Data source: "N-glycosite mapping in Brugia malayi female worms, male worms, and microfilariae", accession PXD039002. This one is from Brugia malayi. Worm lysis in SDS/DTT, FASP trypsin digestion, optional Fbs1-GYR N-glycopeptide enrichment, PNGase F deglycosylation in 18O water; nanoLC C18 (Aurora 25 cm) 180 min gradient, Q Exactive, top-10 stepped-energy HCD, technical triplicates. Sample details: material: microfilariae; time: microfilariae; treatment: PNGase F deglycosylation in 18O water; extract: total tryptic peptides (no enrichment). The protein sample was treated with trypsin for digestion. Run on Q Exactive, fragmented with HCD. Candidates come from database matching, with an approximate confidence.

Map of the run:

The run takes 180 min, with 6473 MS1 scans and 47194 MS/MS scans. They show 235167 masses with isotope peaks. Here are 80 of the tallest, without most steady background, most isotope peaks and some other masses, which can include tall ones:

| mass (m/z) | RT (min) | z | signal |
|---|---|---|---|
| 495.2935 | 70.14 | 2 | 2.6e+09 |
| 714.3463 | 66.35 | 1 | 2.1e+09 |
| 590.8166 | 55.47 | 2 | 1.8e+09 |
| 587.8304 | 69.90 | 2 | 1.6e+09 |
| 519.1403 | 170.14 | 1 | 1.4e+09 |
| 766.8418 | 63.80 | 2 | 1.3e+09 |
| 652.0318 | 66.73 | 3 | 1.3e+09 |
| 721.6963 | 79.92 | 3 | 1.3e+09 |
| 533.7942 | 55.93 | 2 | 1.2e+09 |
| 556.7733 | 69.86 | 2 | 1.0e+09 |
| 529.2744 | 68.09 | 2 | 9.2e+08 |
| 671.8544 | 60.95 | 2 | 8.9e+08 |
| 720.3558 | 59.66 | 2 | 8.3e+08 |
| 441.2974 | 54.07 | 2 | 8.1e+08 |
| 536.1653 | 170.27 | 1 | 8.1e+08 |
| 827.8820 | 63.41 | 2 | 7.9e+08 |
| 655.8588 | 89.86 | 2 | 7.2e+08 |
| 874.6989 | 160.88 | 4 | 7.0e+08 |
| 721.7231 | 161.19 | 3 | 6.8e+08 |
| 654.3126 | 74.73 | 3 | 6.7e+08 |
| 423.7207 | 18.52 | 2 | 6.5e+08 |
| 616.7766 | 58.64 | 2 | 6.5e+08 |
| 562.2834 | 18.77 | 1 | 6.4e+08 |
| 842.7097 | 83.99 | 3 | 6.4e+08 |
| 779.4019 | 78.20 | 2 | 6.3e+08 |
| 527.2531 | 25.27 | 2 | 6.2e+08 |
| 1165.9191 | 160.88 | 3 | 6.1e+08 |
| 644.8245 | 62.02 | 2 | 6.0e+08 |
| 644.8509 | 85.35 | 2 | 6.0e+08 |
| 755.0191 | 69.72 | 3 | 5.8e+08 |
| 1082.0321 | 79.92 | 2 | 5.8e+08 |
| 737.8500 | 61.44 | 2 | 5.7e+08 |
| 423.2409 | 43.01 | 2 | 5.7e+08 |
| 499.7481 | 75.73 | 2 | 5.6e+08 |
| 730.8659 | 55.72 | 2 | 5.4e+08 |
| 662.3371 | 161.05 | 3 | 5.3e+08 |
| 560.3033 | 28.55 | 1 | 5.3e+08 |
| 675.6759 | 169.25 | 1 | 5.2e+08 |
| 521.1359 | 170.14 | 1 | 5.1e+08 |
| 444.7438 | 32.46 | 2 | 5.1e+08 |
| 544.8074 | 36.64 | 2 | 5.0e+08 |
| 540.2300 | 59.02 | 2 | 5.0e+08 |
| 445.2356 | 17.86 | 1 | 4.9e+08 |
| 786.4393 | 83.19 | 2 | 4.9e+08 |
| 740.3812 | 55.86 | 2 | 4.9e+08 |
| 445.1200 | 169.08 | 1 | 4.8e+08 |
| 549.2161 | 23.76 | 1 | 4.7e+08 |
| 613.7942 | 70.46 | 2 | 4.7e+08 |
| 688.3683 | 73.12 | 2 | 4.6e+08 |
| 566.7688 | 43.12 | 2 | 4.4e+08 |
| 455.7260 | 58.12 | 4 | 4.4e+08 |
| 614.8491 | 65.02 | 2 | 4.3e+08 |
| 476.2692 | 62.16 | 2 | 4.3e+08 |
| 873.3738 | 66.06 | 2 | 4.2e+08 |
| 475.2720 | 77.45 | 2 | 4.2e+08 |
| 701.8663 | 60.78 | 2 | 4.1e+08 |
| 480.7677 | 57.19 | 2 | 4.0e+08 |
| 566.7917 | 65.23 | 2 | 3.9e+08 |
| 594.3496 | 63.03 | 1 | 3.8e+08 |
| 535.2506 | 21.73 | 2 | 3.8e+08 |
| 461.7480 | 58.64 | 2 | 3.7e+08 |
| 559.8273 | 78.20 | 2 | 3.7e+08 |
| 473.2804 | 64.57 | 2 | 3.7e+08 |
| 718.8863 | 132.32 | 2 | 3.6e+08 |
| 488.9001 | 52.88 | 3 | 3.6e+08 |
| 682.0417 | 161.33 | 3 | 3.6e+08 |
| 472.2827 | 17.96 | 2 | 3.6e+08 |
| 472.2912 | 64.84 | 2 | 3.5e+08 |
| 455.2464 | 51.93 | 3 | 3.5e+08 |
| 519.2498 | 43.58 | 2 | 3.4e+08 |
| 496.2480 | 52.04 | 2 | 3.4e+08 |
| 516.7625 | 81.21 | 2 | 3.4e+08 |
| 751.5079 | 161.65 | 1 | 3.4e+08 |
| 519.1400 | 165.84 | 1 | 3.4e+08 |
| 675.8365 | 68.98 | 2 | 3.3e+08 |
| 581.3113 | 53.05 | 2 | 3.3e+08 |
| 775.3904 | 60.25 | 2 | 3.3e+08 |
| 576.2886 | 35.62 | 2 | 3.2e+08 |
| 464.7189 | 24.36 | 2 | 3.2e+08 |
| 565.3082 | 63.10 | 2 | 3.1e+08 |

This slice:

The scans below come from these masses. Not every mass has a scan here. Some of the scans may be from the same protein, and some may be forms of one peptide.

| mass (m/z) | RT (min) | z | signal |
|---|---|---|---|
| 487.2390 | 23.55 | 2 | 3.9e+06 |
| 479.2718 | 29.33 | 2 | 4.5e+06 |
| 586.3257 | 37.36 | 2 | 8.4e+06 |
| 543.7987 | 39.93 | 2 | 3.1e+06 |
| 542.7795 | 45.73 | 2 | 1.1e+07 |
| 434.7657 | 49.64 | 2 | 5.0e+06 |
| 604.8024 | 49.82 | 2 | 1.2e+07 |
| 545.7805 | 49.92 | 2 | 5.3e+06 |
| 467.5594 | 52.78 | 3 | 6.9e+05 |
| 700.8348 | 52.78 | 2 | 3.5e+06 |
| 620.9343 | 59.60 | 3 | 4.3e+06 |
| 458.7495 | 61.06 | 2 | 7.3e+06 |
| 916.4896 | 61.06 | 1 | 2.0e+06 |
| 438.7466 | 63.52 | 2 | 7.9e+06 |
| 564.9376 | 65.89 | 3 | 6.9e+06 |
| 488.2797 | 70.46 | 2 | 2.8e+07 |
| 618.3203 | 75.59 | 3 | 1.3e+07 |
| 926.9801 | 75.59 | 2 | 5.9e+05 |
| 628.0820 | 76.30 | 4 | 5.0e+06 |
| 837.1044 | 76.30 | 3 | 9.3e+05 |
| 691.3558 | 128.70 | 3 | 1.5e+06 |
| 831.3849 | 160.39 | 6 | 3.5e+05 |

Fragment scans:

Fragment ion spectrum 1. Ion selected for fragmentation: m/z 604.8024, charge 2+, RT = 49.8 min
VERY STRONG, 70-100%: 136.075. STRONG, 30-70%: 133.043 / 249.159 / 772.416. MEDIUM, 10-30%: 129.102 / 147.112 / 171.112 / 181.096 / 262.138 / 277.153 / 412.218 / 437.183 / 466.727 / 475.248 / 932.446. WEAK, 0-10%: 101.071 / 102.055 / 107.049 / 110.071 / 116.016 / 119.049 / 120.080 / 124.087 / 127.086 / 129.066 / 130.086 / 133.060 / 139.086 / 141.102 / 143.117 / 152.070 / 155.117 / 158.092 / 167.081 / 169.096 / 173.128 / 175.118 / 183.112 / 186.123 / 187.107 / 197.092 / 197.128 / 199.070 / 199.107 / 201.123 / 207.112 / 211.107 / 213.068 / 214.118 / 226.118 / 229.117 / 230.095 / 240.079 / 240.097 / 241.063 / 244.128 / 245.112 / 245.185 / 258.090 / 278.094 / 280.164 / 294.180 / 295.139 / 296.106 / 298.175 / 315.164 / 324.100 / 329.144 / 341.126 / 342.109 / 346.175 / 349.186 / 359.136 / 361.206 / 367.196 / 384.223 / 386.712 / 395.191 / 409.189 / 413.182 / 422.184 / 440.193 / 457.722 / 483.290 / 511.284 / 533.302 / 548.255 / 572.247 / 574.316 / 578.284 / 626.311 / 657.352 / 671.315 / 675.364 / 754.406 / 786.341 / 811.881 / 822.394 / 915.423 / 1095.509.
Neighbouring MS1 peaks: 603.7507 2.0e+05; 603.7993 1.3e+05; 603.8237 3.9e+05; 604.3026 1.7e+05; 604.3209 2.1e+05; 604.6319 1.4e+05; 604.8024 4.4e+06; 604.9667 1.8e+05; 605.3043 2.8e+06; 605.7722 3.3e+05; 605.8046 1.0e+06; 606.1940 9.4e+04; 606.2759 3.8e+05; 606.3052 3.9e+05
Fragment assignments: 147.11 [y1]; 262.14 [y2]; 361.21 [y3]; 475.25 [y4]; 574.32 [y5]; 675.36 [y6]; 772.42 [y7]; 386.71 [y7++]; 932.45 [y8]; 466.73 [y8++]; 1095.51 [y9]; 548.26 [y9++]; 277.15 [b2]; 437.18 [b3]; 129.10 [y1-H2O]; 130.09 [y1-NH3]; 244.13 [y2-H2O]; 245.11 [y2-NH3]; 657.35 [y6-H2O]; 754.41 [y7-H2O]; 915.42 [y8-NH3]; 457.72 [y8-H2O++]; 249.16 [a2]; 409.19 [a3]; 171.11 [PT-CO internal]; 173.13 [TV-CO internal]; 181.10 [PT-H2O internal]; 183.11 [TV-H2O internal]; 186.12 [VN-CO internal]; 199.11 [PT internal]; 201.12 [TV internal]; 214.12 [VN internal]; 230.10 [C[+57.0215]P-CO internal]; 258.09 [C[+57.0215]P internal]; 280.16 [PTV-H2O internal]; 296.11 [YC[+57.0215]-CO internal]; 298.18 [PTV internal]; 315.16 [TVN internal]; 324.10 [YC[+57.0215] internal]; 329.14 [NVD internal]; 341.13 [C[+57.0215]PT-H2O internal]; 359.14 [C[+57.0215]PT internal]; 412.22 [PTVN internal]; 511.28 [PTVNV internal]; 626.31 [PTVNVD internal]; 133.04 [imm(C(cam))]; 136.08 [imm(Y)]
Putative peptide: LYC[+57.0215]PTVNVDK
Confidence: very strong
Source protein: Large ribosomal subunit protein uL15 (Bm13898, A0A0K0IZF4)

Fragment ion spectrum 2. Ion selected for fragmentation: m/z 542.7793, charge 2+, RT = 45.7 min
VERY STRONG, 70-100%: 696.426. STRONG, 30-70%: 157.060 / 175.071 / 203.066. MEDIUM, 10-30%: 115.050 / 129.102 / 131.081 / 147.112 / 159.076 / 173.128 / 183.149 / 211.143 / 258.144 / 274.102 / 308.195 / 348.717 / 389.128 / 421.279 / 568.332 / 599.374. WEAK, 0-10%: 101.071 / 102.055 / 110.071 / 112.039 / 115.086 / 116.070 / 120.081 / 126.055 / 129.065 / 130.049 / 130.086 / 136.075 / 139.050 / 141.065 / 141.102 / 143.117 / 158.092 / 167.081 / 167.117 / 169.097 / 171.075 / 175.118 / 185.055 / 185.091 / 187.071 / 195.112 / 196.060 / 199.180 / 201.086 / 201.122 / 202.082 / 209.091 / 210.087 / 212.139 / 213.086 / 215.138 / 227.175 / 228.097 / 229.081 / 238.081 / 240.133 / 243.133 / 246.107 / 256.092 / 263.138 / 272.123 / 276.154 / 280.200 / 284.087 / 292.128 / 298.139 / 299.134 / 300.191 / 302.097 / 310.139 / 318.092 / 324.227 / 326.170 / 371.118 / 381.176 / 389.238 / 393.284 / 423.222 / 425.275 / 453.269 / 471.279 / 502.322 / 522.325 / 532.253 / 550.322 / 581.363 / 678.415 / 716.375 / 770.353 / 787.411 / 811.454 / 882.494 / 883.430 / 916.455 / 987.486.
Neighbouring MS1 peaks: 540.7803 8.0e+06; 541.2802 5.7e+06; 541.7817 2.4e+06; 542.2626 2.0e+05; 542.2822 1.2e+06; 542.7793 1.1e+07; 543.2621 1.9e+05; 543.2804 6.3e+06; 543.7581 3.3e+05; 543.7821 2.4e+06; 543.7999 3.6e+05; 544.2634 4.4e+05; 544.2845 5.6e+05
Fragment assignments: 147.11 [y1]; 276.15 [y2]; 389.24 [y3]; 502.32 [y4]; 599.37 [y5]; 300.19 [y5++]; 696.43 [y6]; 348.72 [y6++]; 811.45 [y7]; 882.49 [y8]; 203.07 [b2]; 274.10 [b3]; 389.13 [b4]; 129.10 [y1-H2O]; 130.09 [y1-NH3]; 258.14 [y2-H2O]; 581.36 [y5-H2O]; 678.42 [y6-H2O]; 185.06 [b2-H2O]; 256.09 [b3-H2O]; 371.12 [b4-H2O]; 175.07 [a2]; 246.11 [a3]; 159.08 [DA-CO internal]; 167.12 [PP-CO internal]; 183.15 [PL-CO internal]; 185.09 [DP-CO internal]; 187.07 [DA internal]; 195.11 [PP internal]; 199.18 [LL-CO internal]; 211.14 [PL internal]; 213.09 [DP internal]; 215.14 [LE-CO internal]; 227.18 [LL internal]; 243.13 [LE internal]; 302.10 [DAD internal]; 308.20 [PPL internal]; 310.14 [DPP internal]; 324.23 [PLL internal]; 381.18 [ADPP internal]; 421.28 [PPLL internal]; 423.22 [DPPL internal]; 453.27 [PLLE internal]; 550.32 [PPLLE internal]; 102.06 [imm(E)]
Putative peptide: SDADPPLLEK
Confidence: very strong
Source protein: Clc-like protein (Bm12399, A0A4E9FPL3)

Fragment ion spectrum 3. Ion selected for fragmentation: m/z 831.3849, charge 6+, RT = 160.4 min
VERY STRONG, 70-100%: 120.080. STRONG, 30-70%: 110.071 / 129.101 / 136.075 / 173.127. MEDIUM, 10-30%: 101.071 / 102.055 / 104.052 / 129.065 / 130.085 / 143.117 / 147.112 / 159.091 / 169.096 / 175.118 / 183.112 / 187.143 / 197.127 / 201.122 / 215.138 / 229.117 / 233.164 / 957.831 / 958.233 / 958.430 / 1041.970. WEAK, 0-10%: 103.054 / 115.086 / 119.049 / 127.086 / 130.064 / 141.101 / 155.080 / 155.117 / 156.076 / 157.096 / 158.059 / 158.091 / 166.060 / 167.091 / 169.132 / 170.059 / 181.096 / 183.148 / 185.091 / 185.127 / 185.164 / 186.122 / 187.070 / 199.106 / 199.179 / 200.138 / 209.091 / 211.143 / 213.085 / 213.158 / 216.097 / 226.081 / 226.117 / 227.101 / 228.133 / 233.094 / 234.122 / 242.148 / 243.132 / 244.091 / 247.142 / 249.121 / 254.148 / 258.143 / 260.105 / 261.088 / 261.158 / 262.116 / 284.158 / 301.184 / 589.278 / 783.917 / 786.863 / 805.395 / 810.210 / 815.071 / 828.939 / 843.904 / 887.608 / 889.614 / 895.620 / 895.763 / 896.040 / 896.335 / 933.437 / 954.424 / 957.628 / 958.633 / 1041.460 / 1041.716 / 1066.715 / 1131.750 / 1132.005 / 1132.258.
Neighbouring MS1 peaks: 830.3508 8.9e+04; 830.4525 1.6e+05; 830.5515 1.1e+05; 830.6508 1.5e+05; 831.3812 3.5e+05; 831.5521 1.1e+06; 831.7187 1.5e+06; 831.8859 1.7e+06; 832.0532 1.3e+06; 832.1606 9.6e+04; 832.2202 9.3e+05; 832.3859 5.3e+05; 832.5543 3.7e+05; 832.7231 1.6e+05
Fragment assignments: none made
Putative peptide: unknown

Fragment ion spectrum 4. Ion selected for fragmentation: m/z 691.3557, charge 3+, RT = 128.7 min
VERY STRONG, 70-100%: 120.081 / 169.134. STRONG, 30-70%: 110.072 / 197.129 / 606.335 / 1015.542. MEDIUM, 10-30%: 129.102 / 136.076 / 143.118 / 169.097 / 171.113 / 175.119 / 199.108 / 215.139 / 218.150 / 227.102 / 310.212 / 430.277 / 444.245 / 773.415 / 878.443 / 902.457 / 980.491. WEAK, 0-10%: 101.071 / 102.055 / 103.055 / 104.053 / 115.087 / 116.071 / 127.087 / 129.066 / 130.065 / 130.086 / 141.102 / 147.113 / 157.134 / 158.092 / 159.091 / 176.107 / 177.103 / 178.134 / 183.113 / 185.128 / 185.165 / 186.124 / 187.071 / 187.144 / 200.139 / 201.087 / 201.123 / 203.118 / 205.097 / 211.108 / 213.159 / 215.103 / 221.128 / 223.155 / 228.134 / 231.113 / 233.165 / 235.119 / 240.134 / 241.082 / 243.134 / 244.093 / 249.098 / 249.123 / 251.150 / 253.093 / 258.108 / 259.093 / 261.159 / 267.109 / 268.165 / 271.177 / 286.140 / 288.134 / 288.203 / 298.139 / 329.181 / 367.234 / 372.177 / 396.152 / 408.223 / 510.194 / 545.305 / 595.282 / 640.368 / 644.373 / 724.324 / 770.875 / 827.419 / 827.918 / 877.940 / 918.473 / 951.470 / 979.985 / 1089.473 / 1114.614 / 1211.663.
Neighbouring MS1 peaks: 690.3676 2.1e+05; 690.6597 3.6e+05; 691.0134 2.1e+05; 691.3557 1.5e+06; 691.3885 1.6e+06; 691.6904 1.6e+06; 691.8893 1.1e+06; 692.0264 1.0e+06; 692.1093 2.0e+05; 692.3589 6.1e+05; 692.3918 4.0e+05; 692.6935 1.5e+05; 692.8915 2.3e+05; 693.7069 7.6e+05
Fragment assignments: 147.11 [y1]; 218.15 [y2]; 444.25 [y4]; 640.37 [y6]; 918.47 [y8]; 770.88 [y13++]; 827.42 [y14++]; 877.94 [y15++]; 951.47 [y16++]; 979.99 [y17++]; 171.11 [b2]; 129.10 [y1-H2O]; 130.09 [y1-NH3]; 200.14 [y2-H2O]; 201.12 [y2-NH3]; 329.18 [y3-H2O]; 143.12 [a2]; 298.14 [PEA internal]; 396.15 [EEH internal]; 510.19 [NEEH internal]; 102.06 [imm(E)]; 104.05 [imm(M)]; 110.07 [imm(H)]; 120.08 [imm(F)]; 827.92 [y14++ isotope]; 878.44 [y15++ isotope]; 980.49 [y17++ isotope]
Putative peptide: LGFTLNEEHIFMPVPEAK
Confidence: very strong
Source protein: Phospholysine phosphohistidine inorganic pyrophosphate phosphatase (Bm12331, A0A7I4K7B3)
Probable second peptide in the scan: GIPVLEEVDAALR (2+, m/z 691.39): 175.12 [y1]; 268.17 [b3]; 288.20 [y2]; 367.23 [b4]; 430.28 [y4]; 545.31 [y5]; 644.37 [y6]; 773.42 [y7]; 902.46 [y8]; 1015.54 [y9]; 1114.61 [y10]; 1211.66 [y11]

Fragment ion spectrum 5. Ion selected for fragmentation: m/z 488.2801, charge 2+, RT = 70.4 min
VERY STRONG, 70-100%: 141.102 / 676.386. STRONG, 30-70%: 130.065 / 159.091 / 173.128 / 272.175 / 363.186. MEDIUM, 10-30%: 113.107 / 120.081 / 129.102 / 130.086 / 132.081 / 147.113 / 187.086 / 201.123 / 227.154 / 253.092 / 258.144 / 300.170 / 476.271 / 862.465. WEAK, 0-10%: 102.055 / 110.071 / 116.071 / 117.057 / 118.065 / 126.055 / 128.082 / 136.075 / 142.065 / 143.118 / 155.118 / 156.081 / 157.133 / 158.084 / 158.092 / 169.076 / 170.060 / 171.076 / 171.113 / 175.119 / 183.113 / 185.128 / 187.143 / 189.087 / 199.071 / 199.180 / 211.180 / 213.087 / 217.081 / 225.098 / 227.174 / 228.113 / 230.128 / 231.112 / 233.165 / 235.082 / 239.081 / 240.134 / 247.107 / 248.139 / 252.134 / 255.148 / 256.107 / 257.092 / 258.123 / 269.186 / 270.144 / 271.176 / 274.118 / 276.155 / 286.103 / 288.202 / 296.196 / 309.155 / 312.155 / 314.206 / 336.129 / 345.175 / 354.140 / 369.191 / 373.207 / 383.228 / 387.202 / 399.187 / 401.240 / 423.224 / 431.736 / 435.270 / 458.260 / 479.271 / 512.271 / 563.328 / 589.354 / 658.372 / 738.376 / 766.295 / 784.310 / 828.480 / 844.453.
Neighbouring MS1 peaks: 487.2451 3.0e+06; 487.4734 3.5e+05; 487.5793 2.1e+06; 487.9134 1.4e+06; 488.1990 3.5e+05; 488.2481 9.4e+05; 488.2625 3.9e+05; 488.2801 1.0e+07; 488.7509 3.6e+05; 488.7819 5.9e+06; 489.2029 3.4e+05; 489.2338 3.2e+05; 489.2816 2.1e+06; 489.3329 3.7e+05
Fragment assignments: 147.11 [y1]; 276.16 [y2]; 363.19 [y3]; 476.27 [y4]; 589.35 [y5]; 676.39 [y6]; 862.47 [y7]; 431.74 [y7++]; 300.17 [b2]; 387.20 [b3]; 129.10 [y1-H2O]; 130.09 [y1-NH3]; 258.14 [y2-H2O]; 345.18 [y3-H2O]; 458.26 [y4-H2O]; 230.13 [y4-NH3++]; 658.37 [y6-H2O]; 844.45 [y7-H2O]; 423.22 [y7-NH3++]; 369.19 [b3-H2O]; 272.18 [a2]; 479.27 [p-H2O++]; 173.13 [SL-CO internal]; 183.11 [SL-H2O internal]; 189.09 [SE-CO internal]; 199.07 [SE-H2O internal]; 199.18 [LI-CO internal]; 201.12 [SL internal]; 217.08 [SE internal]; 227.17 [LI internal]; 256.11 [WS-H2O internal]; 274.12 [WS internal]; 296.20 [SLI-H2O internal]; 314.21 [SLI internal]; 401.24 [SLIS internal]; 102.06 [imm(E)]; 159.09 [imm(W)]
Putative peptide: LWSLISEK
Confidence: very strong
Source protein: Large ribosomal subunit protein uL15 (Bm13898, A0A0K0IZF4)

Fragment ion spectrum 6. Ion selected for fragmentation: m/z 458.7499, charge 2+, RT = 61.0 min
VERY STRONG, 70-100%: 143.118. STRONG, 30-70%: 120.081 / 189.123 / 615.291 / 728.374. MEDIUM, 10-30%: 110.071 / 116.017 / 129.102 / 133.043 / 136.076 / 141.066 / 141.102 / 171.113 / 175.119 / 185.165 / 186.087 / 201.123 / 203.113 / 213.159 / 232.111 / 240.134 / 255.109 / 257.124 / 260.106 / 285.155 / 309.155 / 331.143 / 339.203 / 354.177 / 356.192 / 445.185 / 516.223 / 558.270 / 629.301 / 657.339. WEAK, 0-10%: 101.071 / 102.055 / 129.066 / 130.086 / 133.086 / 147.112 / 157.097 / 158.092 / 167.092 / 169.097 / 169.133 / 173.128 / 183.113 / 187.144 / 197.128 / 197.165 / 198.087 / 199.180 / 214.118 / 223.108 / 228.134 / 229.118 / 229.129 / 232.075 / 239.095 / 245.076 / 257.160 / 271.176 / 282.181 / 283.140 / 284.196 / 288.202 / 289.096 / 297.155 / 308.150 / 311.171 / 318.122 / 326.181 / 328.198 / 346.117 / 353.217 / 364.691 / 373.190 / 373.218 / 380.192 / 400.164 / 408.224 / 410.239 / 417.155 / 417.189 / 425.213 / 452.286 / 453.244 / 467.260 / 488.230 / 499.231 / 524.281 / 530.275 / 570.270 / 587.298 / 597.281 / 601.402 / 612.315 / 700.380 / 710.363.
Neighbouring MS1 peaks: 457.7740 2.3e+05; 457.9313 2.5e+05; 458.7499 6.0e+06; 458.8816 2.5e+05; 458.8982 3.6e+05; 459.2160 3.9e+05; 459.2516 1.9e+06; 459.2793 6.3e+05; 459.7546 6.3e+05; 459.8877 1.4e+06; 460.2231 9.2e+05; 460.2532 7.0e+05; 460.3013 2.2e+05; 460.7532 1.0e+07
Fragment assignments: 189.12 [y2]; 171.11 [b2]; 228.13 [b3]; 285.16 [b4]; 356.19 [b5]; 516.22 [b6]; 615.29 [b7]; 728.37 [b8]; 284.20 [y3-H2O]; 597.28 [b7-H2O]; 710.36 [b8-H2O]; 143.12 [a2]; 257.16 [a4]; 328.20 [a5]; 488.23 [a6]; 587.30 [a7]; 700.38 [a8]; 186.09 [GGA internal]; 214.12 [VGG internal]; 289.10 [GAC[+57.0215] internal]; 331.14 [AC[+57.0215]V internal]; 346.12 [GGAC[+57.0215] internal]; 373.19 [C[+57.0215]VL internal]; 133.04 [imm(C(cam))]
Putative peptide: AVGGAC[+57.0215]VLVA
Confidence: very strong
Source protein: Large ribosomal subunit protein uL15 (Bm13898, A0A0K0IZF4)

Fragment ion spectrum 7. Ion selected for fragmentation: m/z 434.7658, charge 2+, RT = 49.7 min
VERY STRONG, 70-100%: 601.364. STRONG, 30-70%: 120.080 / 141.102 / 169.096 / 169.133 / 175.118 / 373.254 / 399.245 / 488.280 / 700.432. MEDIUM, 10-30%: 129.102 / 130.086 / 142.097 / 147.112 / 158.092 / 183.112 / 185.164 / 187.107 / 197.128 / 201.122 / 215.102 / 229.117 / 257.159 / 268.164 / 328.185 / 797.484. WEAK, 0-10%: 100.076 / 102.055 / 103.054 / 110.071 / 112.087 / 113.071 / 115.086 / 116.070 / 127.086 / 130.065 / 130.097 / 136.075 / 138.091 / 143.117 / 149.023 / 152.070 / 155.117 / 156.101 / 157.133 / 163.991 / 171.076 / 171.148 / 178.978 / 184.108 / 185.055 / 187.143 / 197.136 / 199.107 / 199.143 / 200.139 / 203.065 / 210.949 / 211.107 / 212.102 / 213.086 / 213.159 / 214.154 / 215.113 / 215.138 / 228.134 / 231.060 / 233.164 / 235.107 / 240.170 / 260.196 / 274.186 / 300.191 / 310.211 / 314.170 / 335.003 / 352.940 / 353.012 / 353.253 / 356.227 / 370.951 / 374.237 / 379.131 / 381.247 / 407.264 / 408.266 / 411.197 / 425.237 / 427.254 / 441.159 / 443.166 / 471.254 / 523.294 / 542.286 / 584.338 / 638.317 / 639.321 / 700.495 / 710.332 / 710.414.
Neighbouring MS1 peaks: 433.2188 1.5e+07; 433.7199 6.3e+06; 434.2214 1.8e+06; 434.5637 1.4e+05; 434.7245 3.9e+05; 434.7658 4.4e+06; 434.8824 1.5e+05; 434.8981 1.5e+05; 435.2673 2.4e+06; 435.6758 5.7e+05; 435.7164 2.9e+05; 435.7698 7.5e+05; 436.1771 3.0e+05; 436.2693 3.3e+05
Fragment assignments: 175.12 [y1]; 274.19 [y2]; 373.25 [y3]; 488.28 [y4]; 601.36 [y5]; 700.43 [y6]; 797.48 [y7]; 399.25 [y7++]; 169.10 [b2]; 268.16 [b3]; 381.25 [b4]; 158.09 [y1-NH3]; 257.16 [y2-NH3]; 356.23 [y3-NH3]; 471.25 [y4-NH3]; 584.34 [y5-NH3]; 141.10 [a2]; 240.17 [a3]; 353.25 [a4]; 169.13 [PV-CO internal]; 171.15 [VV-CO internal]; 185.16 [VI-CO internal]; 187.11 [DV-CO internal]; 197.13 [PV internal]; 199.14 [VV internal]; 201.12 [ID-CO internal]; 213.16 [VI internal]; 215.10 [DV internal]; 229.12 [ID internal]; 310.21 [PVI internal]; 314.17 [DVV internal]; 328.19 [VID internal]; 425.24 [PVID internal]; 427.25 [VIDV internal]; 112.09 [imm(R-NH3)]
Putative peptide: APVIDVVR
Confidence: very strong
Source protein: Large ribosomal subunit protein uL15 (Bm13898, A0A0K0IZF4)

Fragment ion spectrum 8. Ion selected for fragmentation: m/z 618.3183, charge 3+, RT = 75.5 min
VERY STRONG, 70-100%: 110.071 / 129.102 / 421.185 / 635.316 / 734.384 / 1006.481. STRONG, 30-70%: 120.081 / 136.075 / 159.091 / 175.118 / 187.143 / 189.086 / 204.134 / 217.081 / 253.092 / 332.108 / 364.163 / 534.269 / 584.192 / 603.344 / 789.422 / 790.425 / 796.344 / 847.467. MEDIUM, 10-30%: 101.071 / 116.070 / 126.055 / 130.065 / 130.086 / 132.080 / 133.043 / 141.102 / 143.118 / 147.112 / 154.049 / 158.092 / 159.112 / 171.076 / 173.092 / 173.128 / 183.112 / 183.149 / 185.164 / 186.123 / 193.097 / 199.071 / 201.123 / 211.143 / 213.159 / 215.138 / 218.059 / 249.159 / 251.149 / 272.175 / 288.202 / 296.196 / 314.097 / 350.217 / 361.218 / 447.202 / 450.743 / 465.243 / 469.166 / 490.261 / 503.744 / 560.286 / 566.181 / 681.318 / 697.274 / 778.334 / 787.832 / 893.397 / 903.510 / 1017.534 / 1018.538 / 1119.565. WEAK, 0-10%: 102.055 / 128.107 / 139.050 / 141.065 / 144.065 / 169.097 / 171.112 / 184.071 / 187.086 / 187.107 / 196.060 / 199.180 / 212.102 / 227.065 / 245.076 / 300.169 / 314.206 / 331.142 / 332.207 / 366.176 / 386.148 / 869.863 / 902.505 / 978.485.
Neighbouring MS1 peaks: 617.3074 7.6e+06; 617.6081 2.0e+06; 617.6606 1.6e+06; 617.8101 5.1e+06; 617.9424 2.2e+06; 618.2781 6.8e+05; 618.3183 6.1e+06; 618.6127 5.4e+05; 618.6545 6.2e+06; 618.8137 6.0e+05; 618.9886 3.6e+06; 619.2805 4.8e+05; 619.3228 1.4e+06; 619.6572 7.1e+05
Fragment assignments: 147.11 [y1]; 204.13 [y2]; 364.16 [y3]; 421.19 [y4]; 534.27 [y5]; 635.32 [y6]; 734.38 [y7]; 847.47 [y8]; 213.16 [b2]; 350.22 [b3]; 465.24 [b4]; 681.32 [b6]; 796.34 [b7]; 893.40 [b8]; 447.20 [b8++]; 1006.48 [b9]; 503.74 [b9++]; 1119.57 [b10]; 560.29 [b10++]; 129.10 [y1-H2O]; 130.09 [y1-NH3]; 186.12 [y2-H2O]; 187.11 [y2-NH3]; 332.21 [b3-H2O]; 778.33 [b7-H2O]; 185.16 [a2]; 978.49 [a9]; 296.20 [IVT-H2O internal]; 314.21 [IVT internal]; 331.14 [LGC[+57.0215] internal]; 366.18 [LHD internal]; 469.17 [HDTD internal]; 110.07 [imm(H)]; 133.04 [imm(C(cam))]
Putative peptide: VLHDTDDPLIVTLGC[+57.0215]GK
Confidence: very strong
Source protein: Phospholysine phosphohistidine inorganic pyrophosphate phosphatase (Bm12331, A0A7I4K7B3)
Probable second peptide in the scan: SEDLWLESVR (2+, m/z 617.31): 175.12 [y1]; 217.08 [b2]; 332.11 [b3]; 361.22 [y3]; 490.26 [y4]; 603.34 [y5]; 789.42 [y6]; 902.51 [y7]; 1017.53 [y8]

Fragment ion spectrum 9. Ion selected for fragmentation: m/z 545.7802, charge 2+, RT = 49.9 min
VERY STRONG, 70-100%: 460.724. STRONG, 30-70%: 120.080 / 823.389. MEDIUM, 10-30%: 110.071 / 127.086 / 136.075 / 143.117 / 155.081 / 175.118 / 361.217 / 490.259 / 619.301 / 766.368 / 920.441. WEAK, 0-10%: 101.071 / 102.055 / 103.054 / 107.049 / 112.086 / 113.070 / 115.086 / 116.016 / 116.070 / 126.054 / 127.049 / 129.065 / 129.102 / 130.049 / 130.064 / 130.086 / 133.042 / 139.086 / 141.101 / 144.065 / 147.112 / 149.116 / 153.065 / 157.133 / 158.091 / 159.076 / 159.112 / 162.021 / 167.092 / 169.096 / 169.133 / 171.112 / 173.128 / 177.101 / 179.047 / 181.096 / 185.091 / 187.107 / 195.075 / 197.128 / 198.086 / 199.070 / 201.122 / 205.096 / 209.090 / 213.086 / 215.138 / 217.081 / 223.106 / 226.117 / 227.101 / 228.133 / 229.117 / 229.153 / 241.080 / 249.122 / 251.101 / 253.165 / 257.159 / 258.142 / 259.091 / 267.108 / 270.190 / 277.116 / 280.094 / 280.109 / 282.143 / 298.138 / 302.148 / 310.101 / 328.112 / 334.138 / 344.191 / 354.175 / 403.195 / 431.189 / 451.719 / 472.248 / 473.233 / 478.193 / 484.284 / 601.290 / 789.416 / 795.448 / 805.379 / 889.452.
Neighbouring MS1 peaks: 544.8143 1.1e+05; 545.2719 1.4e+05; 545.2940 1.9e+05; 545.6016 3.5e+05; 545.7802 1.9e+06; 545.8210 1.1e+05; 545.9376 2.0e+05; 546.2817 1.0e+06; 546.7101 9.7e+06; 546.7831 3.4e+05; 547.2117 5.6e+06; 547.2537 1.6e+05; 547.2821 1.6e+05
Fragment assignments: 175.12 [y1]; 361.22 [y3]; 490.26 [y4]; 619.30 [y5]; 766.37 [y6]; 823.39 [y7]; 920.44 [y8]; 460.72 [y8++]; 171.11 [b2]; 472.25 [b5]; 601.29 [b6]; 158.09 [y1-NH3]; 257.16 [y2-NH3]; 344.19 [y3-NH3]; 473.23 [y4-NH3]; 805.38 [y7-H2O]; 403.20 [y7-H2O++]; 451.72 [y8-H2O++]; 143.12 [a2]; 127.09 [PG-CO internal]; 155.08 [PG internal]; 159.11 [SV-CO internal]; 169.10 [SV-H2O internal]; 169.13 [VP-CO internal]; 177.10 [GF-CO internal]; 187.11 [SV internal]; 197.13 [VP internal]; 199.07 [ES-H2O internal]; 205.10 [GF internal]; 217.08 [ES internal]; 241.08 [EE-H2O internal]; 249.12 [FE-CO internal]; 259.09 [EE internal]; 277.12 [FE internal]; 302.15 [PGF internal]; 334.14 [GFE internal]; 431.19 [PGFE internal]; 102.06 [imm(E)]; 112.09 [imm(R-NH3)]; 120.08 [imm(F)]
Putative peptide: AVPGFEESVR
Confidence: very strong
Source protein: Eukaryotic translation initiation factor 3 subunit K (Bm1_52955, A8QDN3)

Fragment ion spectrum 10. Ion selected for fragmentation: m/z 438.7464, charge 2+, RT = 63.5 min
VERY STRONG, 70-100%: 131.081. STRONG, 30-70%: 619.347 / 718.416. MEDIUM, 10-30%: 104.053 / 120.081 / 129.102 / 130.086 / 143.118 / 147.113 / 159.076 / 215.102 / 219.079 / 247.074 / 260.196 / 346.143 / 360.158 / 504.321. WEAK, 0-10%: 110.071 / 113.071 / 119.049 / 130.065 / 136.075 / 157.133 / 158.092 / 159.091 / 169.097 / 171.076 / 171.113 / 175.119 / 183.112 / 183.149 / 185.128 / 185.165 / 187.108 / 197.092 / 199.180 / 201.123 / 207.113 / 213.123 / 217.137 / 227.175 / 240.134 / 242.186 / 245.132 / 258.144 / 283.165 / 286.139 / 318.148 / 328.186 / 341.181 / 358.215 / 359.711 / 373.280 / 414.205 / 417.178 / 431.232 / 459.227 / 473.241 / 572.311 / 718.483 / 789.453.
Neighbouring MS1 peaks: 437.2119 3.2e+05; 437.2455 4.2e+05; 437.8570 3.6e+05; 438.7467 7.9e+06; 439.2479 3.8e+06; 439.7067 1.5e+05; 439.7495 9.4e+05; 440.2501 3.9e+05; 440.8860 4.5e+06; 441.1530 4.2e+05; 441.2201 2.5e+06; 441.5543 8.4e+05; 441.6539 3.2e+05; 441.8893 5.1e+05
Fragment assignments: 147.11 [y1]; 260.20 [y2]; 373.28 [y3]; 504.32 [y4]; 619.35 [y5]; 718.42 [y6]; 359.71 [y6++]; 789.45 [y7]; 159.08 [b2]; 258.14 [b3]; 129.10 [y1-H2O]; 130.09 [y1-NH3]; 242.19 [y2-H2O]; 240.13 [b3-H2O]; 131.08 [a2]; 143.12 [AV-CO internal]; 171.11 [AV internal]; 187.11 [VD-CO internal]; 199.18 [LL-CO internal]; 215.10 [VD internal]; 217.14 [ML-CO internal]; 219.08 [DM-CO internal]; 227.18 [LL internal]; 245.13 [ML internal]; 247.07 [DM internal]; 286.14 [AVD internal]; 346.14 [VDM internal]; 358.22 [MLL internal]; 360.16 [DML internal]; 417.18 [AVDM internal]; 459.23 [VDML internal]; 473.24 [DMLL internal]; 104.05 [imm(M)]
Putative peptide: SAVDMLLK
Confidence: very strong
Source protein: Phospholysine phosphohistidine inorganic pyrophosphate phosphatase (Bm12331, A0A7I4K7B3)

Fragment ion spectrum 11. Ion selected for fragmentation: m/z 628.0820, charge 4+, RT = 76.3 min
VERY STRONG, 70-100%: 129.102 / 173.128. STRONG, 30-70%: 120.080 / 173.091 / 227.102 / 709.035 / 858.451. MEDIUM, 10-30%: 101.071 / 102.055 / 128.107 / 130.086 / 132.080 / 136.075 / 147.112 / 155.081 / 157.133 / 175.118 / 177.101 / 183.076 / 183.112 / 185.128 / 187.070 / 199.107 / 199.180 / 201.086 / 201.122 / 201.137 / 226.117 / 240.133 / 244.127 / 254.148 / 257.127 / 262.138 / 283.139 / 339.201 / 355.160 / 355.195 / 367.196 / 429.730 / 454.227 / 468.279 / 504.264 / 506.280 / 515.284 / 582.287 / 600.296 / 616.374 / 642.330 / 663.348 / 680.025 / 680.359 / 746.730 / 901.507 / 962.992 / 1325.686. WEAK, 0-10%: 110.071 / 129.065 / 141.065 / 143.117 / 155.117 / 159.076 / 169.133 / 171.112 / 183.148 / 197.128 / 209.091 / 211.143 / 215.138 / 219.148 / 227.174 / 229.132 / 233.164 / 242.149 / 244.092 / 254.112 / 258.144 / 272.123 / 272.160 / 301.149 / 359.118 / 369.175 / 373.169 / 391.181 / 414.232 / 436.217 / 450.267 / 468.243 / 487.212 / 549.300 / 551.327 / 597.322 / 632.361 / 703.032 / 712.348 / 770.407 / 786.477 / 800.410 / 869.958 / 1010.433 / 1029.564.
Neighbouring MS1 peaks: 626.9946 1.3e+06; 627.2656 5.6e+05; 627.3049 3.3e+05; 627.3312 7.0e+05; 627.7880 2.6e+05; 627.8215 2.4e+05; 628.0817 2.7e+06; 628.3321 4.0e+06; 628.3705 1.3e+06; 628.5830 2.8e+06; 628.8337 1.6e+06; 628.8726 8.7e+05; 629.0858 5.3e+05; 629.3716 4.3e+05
Fragment assignments: 147.11 [y1]; 262.14 [y2]; 391.18 [y3]; 504.26 [y4]; 632.36 [y5]; 858.45 [y7]; 429.73 [y7++]; 1325.69 [y11]; 663.35 [y11++]; 869.96 [y15++]; 962.99 [y17++]; 642.33 [y17+++]; 680.03 [y18+++]; 709.04 [y19+++]; 746.73 [y20+++]; 770.41 [y21+++]; 201.09 [b2]; 272.12 [b3]; 129.10 [y1-H2O]; 130.09 [y1-NH3]; 373.17 [y3-H2O]; 183.08 [b2-H2O]; 254.11 [b3-H2O]; 367.20 [b4-H2O]; 454.23 [b5-H2O]; 102.06 [a1]; 173.09 [a2]; 244.13 [a3]; 240.13 [SIG-H2O internal]; 244.09 [GEG internal]; 254.15 [ALS-H2O internal]; 258.14 [SIG internal]; 272.16 [ALS internal]; 301.15 [GDK internal]; 339.20 [QLP internal]; 355.16 [PEQ internal]; 355.20 [PEK internal]; 359.12 [GEGD internal]; 414.23 [GDKL internal]; 468.24 [LPEQ internal]; 468.28 [KLPE internal]; 597.32 [PEKLE internal]; 712.35 [PEKLED internal]; 101.07 [imm(Q)]; 680.36 [y18+++ isotope]
Putative peptide: EAALSIGEGDKLPEQLPEKLEDK
Confidence: very strong
Source protein: Multifunctional methyltransferase subunit TRM112-like protein (Bm13808, A0A0K0IZ33)

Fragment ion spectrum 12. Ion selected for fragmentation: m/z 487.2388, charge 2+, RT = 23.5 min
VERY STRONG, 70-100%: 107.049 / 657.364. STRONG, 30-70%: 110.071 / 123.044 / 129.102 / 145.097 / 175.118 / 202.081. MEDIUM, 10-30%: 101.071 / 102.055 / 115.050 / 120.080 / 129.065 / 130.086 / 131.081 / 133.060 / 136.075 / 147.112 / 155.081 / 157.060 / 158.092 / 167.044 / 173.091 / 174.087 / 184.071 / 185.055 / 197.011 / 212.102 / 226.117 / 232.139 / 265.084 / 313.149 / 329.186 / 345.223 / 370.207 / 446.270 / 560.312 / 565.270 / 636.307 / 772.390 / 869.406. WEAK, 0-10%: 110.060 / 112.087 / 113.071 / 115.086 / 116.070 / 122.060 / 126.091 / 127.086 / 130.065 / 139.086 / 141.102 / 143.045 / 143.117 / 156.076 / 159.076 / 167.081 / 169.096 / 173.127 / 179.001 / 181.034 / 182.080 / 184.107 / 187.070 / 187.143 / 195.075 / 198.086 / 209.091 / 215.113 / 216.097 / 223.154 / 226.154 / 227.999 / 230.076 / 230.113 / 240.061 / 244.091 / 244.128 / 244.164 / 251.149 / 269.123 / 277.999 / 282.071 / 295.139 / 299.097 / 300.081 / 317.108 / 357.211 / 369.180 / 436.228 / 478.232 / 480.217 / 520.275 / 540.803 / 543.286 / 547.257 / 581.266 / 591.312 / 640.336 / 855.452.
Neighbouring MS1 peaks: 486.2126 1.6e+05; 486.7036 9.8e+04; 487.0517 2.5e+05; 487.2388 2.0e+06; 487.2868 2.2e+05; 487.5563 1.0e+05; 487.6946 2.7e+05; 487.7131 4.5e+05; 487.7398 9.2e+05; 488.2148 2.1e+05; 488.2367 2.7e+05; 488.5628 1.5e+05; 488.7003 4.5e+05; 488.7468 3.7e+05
Fragment assignments: 175.12 [y1]; 232.14 [y2]; 345.22 [y3]; 446.27 [y4]; 560.31 [y5]; 657.36 [y6]; 329.19 [y6++]; 772.39 [y7]; 202.08 [b2]; 317.11 [b3]; 158.09 [y1-NH3]; 215.11 [y2-NH3]; 543.29 [y5-NH3]; 640.34 [y6-NH3]; 184.07 [b2-H2O]; 185.06 [b2-NH3]; 299.10 [b3-H2O]; 300.08 [b3-NH3]; 174.09 [a2]; 478.23 [p-H2O++]; 295.14 [PNT-H2O internal]; 313.15 [PNT internal]; 112.09 [imm(R-NH3)]
Putative peptide: NSDPNTIGR
Confidence: very strong
Source protein: Phospholysine phosphohistidine inorganic pyrophosphate phosphatase (Bm12331, A0A7I4K7B3)

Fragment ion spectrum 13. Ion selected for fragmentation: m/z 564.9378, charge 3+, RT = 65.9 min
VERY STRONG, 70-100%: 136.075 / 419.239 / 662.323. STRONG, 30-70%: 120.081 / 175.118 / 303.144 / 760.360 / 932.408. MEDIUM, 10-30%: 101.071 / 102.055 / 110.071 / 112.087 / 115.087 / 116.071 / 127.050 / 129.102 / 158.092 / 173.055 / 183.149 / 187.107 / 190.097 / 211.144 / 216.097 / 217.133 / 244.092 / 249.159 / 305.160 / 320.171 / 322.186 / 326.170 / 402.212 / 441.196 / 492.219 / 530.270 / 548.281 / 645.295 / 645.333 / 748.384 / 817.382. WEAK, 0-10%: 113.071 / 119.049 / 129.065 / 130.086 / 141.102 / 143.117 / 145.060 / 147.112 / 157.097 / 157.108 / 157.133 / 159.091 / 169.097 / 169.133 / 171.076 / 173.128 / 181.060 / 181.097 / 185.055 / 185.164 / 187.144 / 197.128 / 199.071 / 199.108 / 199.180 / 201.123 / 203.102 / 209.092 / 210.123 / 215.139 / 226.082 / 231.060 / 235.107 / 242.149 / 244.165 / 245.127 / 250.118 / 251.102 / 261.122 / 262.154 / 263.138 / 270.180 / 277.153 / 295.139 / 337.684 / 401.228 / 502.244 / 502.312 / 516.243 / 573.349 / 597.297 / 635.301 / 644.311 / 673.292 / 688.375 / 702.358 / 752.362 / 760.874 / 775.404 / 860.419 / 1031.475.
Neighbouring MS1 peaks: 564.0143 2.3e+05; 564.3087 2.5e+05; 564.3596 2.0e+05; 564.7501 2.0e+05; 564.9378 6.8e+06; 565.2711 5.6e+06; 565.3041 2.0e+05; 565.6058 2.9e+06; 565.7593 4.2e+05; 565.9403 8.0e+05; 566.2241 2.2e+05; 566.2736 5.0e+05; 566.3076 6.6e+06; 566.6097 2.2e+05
Fragment assignments: 175.12 [y1]; 322.19 [y2]; 419.24 [y3]; 210.12 [y3++]; 548.28 [y4]; 662.32 [y5]; 760.87 [y12++]; 173.06 [b2]; 492.22 [b4]; 295.14 [b5++]; 702.36 [b6]; 817.38 [b7]; 932.41 [b8]; 1031.48 [b9]; 516.24 [b9++]; 157.11 [y1-H2O]; 158.09 [y1-NH3]; 305.16 [y2-NH3]; 401.23 [y3-H2O]; 402.21 [y3-NH3]; 530.27 [y4-H2O]; 644.31 [y5-H2O]; 645.30 [y5-NH3]; 752.36 [y12-NH3++]; 145.06 [a2]; 183.15 [PL-CO internal]; 211.14 [PL internal]; 216.10 [NE-CO internal]; 217.13 [PF-CO internal]; 226.08 [NE-H2O internal]; 231.06 [DD internal]; 244.09 [NE internal]; 245.13 [PF internal]; 320.17 [YR internal]; 326.17 [PLD internal]; 441.20 [PLDD internal]; 102.06 [imm(E)]; 112.09 [imm(R-NH3)]; 120.08 [imm(F)]; 136.08 [imm(Y)]
Putative peptide: GDYRPLDDVNEPFR
Confidence: very strong
Source protein: Eukaryotic translation initiation factor 3 subunit K (Bm1_52955, A8QDN3)

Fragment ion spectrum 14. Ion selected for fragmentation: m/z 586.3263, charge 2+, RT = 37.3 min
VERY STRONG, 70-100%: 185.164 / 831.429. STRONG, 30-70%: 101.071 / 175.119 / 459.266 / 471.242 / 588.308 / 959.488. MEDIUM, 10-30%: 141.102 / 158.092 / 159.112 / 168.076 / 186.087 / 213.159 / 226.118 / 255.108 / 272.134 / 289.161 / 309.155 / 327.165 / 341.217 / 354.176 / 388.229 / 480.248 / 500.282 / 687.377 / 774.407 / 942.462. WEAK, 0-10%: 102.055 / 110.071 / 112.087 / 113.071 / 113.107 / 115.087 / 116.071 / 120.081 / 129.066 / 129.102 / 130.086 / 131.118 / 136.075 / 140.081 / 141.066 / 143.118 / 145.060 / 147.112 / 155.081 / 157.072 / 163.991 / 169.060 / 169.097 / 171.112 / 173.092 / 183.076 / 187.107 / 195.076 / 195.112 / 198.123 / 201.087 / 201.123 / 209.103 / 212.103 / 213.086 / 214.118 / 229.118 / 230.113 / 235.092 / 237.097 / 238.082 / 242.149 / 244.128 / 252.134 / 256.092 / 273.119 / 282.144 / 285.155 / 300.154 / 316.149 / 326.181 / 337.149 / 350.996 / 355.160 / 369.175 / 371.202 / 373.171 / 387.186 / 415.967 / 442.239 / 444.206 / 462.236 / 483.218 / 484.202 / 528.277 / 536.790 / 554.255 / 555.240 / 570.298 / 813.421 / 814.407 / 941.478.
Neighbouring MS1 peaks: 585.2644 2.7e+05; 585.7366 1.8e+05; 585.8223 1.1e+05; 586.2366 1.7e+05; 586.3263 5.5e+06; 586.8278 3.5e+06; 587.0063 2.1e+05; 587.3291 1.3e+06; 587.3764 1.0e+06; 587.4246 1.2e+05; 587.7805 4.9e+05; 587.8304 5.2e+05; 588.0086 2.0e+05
Fragment assignments: 175.12 [y1]; 289.16 [y2]; 388.23 [y3]; 459.27 [y4]; 588.31 [y5]; 687.38 [y6]; 774.41 [y7]; 831.43 [y8]; 959.49 [y9]; 480.25 [y9++]; 536.79 [y10++]; 213.16 [b2]; 341.22 [b3]; 158.09 [y1-NH3]; 272.13 [y2-NH3]; 371.20 [y3-NH3]; 442.24 [y4-NH3]; 570.30 [y5-H2O]; 813.42 [y8-H2O]; 814.41 [y8-NH3]; 941.48 [y9-H2O]; 942.46 [y9-NH3]; 471.24 [y9-H2O++]; 528.28 [y10-NH3++]; 185.16 [a2]; 143.12 [AV-CO internal]; 145.06 [GS internal]; 159.11 [SV-CO internal]; 169.10 [SV-H2O internal]; 171.11 [AV internal]; 173.09 [EA-CO internal]; 183.08 [EA-H2O internal]; 186.09 [QG internal]; 187.11 [SV internal]; 201.09 [EA internal]; 201.12 [VE-CO internal]; 214.12 [VN internal]; 226.12 [GSV-H2O internal]; 229.12 [VE internal]; 242.15 [IQ internal]; 244.13 [GSV internal]; 255.11 [QGS-H2O internal]; 273.12 [QGS internal]; 282.14 [VEA-H2O internal]; 285.16 [AVN internal]; 300.15 [VEA internal]; 316.15 [SVE internal]; 373.17 [GSVE internal]; 387.19 [SVEA internal]; 101.07 [imm(Q)]; 102.06 [imm(E)]; 112.09 [imm(R-NH3)]
Putative peptide: VIQGSVEAVNR
Confidence: very strong
Source protein: Phospholysine phosphohistidine inorganic pyrophosphate phosphatase (Bm12331, A0A7I4K7B3)

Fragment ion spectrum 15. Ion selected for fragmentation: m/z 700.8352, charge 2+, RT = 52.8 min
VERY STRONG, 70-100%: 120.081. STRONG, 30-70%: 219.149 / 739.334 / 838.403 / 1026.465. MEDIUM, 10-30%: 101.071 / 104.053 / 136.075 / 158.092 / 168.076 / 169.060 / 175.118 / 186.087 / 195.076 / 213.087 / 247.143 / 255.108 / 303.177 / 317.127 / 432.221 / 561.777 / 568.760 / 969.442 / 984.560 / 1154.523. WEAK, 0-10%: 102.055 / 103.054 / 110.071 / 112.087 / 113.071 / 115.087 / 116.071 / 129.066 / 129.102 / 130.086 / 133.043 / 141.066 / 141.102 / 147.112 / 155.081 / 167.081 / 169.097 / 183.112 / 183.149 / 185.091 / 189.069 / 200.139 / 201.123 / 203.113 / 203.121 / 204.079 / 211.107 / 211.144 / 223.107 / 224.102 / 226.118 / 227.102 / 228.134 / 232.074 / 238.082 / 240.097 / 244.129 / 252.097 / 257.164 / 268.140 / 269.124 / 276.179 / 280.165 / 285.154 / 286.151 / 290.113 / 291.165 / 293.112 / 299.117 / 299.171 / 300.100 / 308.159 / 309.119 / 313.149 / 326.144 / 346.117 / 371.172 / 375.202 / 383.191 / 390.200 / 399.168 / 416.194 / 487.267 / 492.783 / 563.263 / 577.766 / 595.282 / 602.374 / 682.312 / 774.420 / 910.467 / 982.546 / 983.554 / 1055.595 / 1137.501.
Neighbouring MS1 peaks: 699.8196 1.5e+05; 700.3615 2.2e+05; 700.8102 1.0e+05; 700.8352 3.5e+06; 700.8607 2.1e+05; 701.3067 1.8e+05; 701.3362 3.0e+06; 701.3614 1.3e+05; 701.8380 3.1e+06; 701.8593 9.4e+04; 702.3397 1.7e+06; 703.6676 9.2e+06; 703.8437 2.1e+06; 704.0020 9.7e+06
Fragment assignments: 175.12 [y1]; 303.18 [y2]; 595.28 [y4]; 682.31 [y5]; 739.33 [y6]; 838.40 [y7]; 1026.47 [y9]; 1154.52 [y10]; 577.77 [y10++]; 247.14 [b2]; 375.20 [b3]; 432.22 [b4]; 563.26 [b5]; 969.44 [b9]; 158.09 [y1-NH3]; 286.15 [y2-NH3]; 1137.50 [y10-NH3]; 568.76 [y10-H2O++]; 219.15 [a2]; 186.09 [QG internal]; 189.07 [GM internal]; 200.14 [VQ-CO internal]; 226.12 [VGS-H2O internal]; 228.13 [VQ internal]; 244.13 [VGS internal]; 285.15 [VQG internal]; 293.11 [YE internal]; 317.13 [QGM internal]; 416.19 [VQGM internal]; 101.07 [imm(Q)]; 102.06 [imm(E)]; 104.05 [imm(M)]; 112.09 [imm(R-NH3)]; 120.08 [imm(F)]; 136.08 [imm(Y)]
Putative peptide: FVQGMVGSYEQR
Confidence: very strong
Source protein: Clc-like protein (Bm12399, A0A4E9FPL3)

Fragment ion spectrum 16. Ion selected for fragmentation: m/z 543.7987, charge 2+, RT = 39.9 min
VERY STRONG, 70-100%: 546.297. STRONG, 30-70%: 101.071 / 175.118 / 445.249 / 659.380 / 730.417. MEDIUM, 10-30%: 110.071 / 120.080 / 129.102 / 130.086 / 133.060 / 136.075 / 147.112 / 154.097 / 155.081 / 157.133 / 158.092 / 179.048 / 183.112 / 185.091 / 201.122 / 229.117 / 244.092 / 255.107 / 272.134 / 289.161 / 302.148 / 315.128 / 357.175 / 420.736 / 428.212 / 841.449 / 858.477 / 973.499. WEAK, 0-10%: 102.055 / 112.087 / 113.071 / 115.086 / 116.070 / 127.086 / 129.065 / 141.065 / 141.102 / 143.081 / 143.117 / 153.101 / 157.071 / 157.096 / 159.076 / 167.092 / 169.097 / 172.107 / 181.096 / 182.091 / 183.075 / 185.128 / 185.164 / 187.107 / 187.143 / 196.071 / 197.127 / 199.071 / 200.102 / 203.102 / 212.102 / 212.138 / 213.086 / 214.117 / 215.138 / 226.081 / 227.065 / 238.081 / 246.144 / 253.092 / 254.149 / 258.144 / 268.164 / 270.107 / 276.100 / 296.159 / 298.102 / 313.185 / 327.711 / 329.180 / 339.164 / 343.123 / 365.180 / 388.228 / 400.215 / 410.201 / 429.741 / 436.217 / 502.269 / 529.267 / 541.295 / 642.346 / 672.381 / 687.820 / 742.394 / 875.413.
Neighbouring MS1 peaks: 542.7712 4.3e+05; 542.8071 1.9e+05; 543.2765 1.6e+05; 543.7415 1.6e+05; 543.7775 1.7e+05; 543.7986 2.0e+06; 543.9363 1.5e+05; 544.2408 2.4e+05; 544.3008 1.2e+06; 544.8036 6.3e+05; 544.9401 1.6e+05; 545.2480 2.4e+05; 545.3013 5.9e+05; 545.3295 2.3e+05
Fragment assignments: 175.12 [y1]; 289.16 [y2]; 388.23 [y3]; 445.25 [y4]; 546.30 [y5]; 659.38 [y6]; 730.42 [y7]; 858.48 [y8]; 429.74 [y8++]; 973.50 [y9]; 229.12 [b2]; 357.18 [b3]; 428.21 [b4]; 541.30 [b5]; 642.35 [b6]; 158.09 [y1-NH3]; 272.13 [y2-NH3]; 529.27 [y5-NH3]; 841.45 [y8-NH3]; 420.74 [y8-H2O++]; 339.16 [b3-H2O]; 410.20 [b4-H2O]; 201.12 [a2]; 329.18 [a3]; 400.22 [a4]; 129.10 [GV-CO internal]; 141.07 [TG-H2O internal]; 157.10 [GV internal]; 157.13 [AI-CO internal]; 159.08 [TG internal]; 172.11 [QA-CO internal]; 185.13 [AI internal]; 187.14 [IT-CO internal]; 197.13 [IT-H2O internal]; 200.10 [QA internal]; 214.12 [VN internal]; 215.14 [IT internal]; 244.09 [DQ internal]; 258.14 [TGV internal]; 313.19 [QAI internal]; 315.13 [DQA internal]; 101.07 [imm(Q)]; 112.09 [imm(R-NH3)]
Putative peptide: LDQAITGVNR
Confidence: very strong
Source protein: Eukaryotic translation initiation factor 3 subunit K (Bm1_52955, A8QDN3)

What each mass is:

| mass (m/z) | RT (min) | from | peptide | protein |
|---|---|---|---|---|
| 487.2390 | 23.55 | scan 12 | NSDPNTIGR | Phospholysine phosphohistidine inorganic pyrophosphate phosphatase (A0A7I4K7B3) |
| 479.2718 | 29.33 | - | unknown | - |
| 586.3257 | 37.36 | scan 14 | VIQGSVEAVNR | Phospholysine phosphohistidine inorganic pyrophosphate phosphatase (A0A7I4K7B3) |
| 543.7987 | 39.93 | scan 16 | LDQAITGVNR | Bm1_52955 |
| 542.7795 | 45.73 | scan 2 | SDADPPLLEK | Clc-like protein (A0A4E9FPL3) |
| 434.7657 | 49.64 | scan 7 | APVIDVVR | Large ribosomal subunit protein uL15 (A0A0K0IZF4) |
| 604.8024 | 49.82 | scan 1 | LYC[+57.0215]PTVNVDK | Large ribosomal subunit protein uL15 (A0A0K0IZF4) |
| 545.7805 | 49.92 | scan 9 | AVPGFEESVR | Bm1_52955 |
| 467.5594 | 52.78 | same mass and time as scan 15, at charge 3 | FVQGMVGSYEQR | Clc-like protein (A0A4E9FPL3) |
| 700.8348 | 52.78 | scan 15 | FVQGMVGSYEQR | Clc-like protein (A0A4E9FPL3) |
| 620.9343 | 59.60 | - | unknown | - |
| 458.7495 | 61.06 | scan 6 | AVGGAC[+57.0215]VLVA | Large ribosomal subunit protein uL15 (A0A0K0IZF4) |
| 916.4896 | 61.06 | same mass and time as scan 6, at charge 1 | AVGGAC[+57.0215]VLVA | Large ribosomal subunit protein uL15 (A0A0K0IZF4) |
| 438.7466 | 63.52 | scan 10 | SAVDMLLK | Phospholysine phosphohistidine inorganic pyrophosphate phosphatase (A0A7I4K7B3) |
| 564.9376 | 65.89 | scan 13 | GDYRPLDDVNEPFR | Bm1_52955 |
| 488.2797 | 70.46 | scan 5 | LWSLISEK | Large ribosomal subunit protein uL15 (A0A0K0IZF4) |
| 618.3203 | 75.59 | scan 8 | VLHDTDDPLIVTLGC[+57.0215]GK | Phospholysine phosphohistidine inorganic pyrophosphate phosphatase (A0A7I4K7B3) |
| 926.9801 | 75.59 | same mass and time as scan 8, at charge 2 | VLHDTDDPLIVTLGC[+57.0215]GK | Phospholysine phosphohistidine inorganic pyrophosphate phosphatase (A0A7I4K7B3) |
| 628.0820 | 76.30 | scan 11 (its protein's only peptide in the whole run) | EAALSIGEGDKLPEQLPEKLEDK | Multifunctional methyltransferase subunit TRM112-like protein (A0A0K0IZ33) (rests on one peptide) |
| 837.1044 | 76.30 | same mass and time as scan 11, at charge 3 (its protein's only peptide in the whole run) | EAALSIGEGDKLPEQLPEKLEDK | Multifunctional methyltransferase subunit TRM112-like protein (A0A0K0IZ33) (rests on one peptide) |
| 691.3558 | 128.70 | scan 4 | LGFTLNEEHIFMPVPEAK | Phospholysine phosphohistidine inorganic pyrophosphate phosphatase (A0A7I4K7B3) |
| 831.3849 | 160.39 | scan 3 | unknown | - |

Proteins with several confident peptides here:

- Scans 1, 5, 6 and 7: 4 peptides of Large ribosomal subunit protein uL15 (Bm13898, A0A0K0IZF4). These scans cover residues 68-85, 97-104 and 138-147 of its 147 residues.
- Scans 2 and 15: 2 peptides of Clc-like protein (Bm12399, A0A4E9FPL3). These scans cover residues 175-186 and 230-239 of its 264 residues.
- Scans 4, 8, 10, 12 and 14: 5 peptides of Phospholysine phosphohistidine inorganic pyrophosphate phosphatase (Bm12331, A0A7I4K7B3). These scans cover residues 21-40, 68-85, 138-154 and 255-262 of its 266 residues.
- Scans 9, 13 and 16: 3 peptides of Eukaryotic translation initiation factor 3 subunit K (Bm1_52955, A8QDN3). These scans cover residues 11-20, 123-136 and 147-156 of its 236 residues.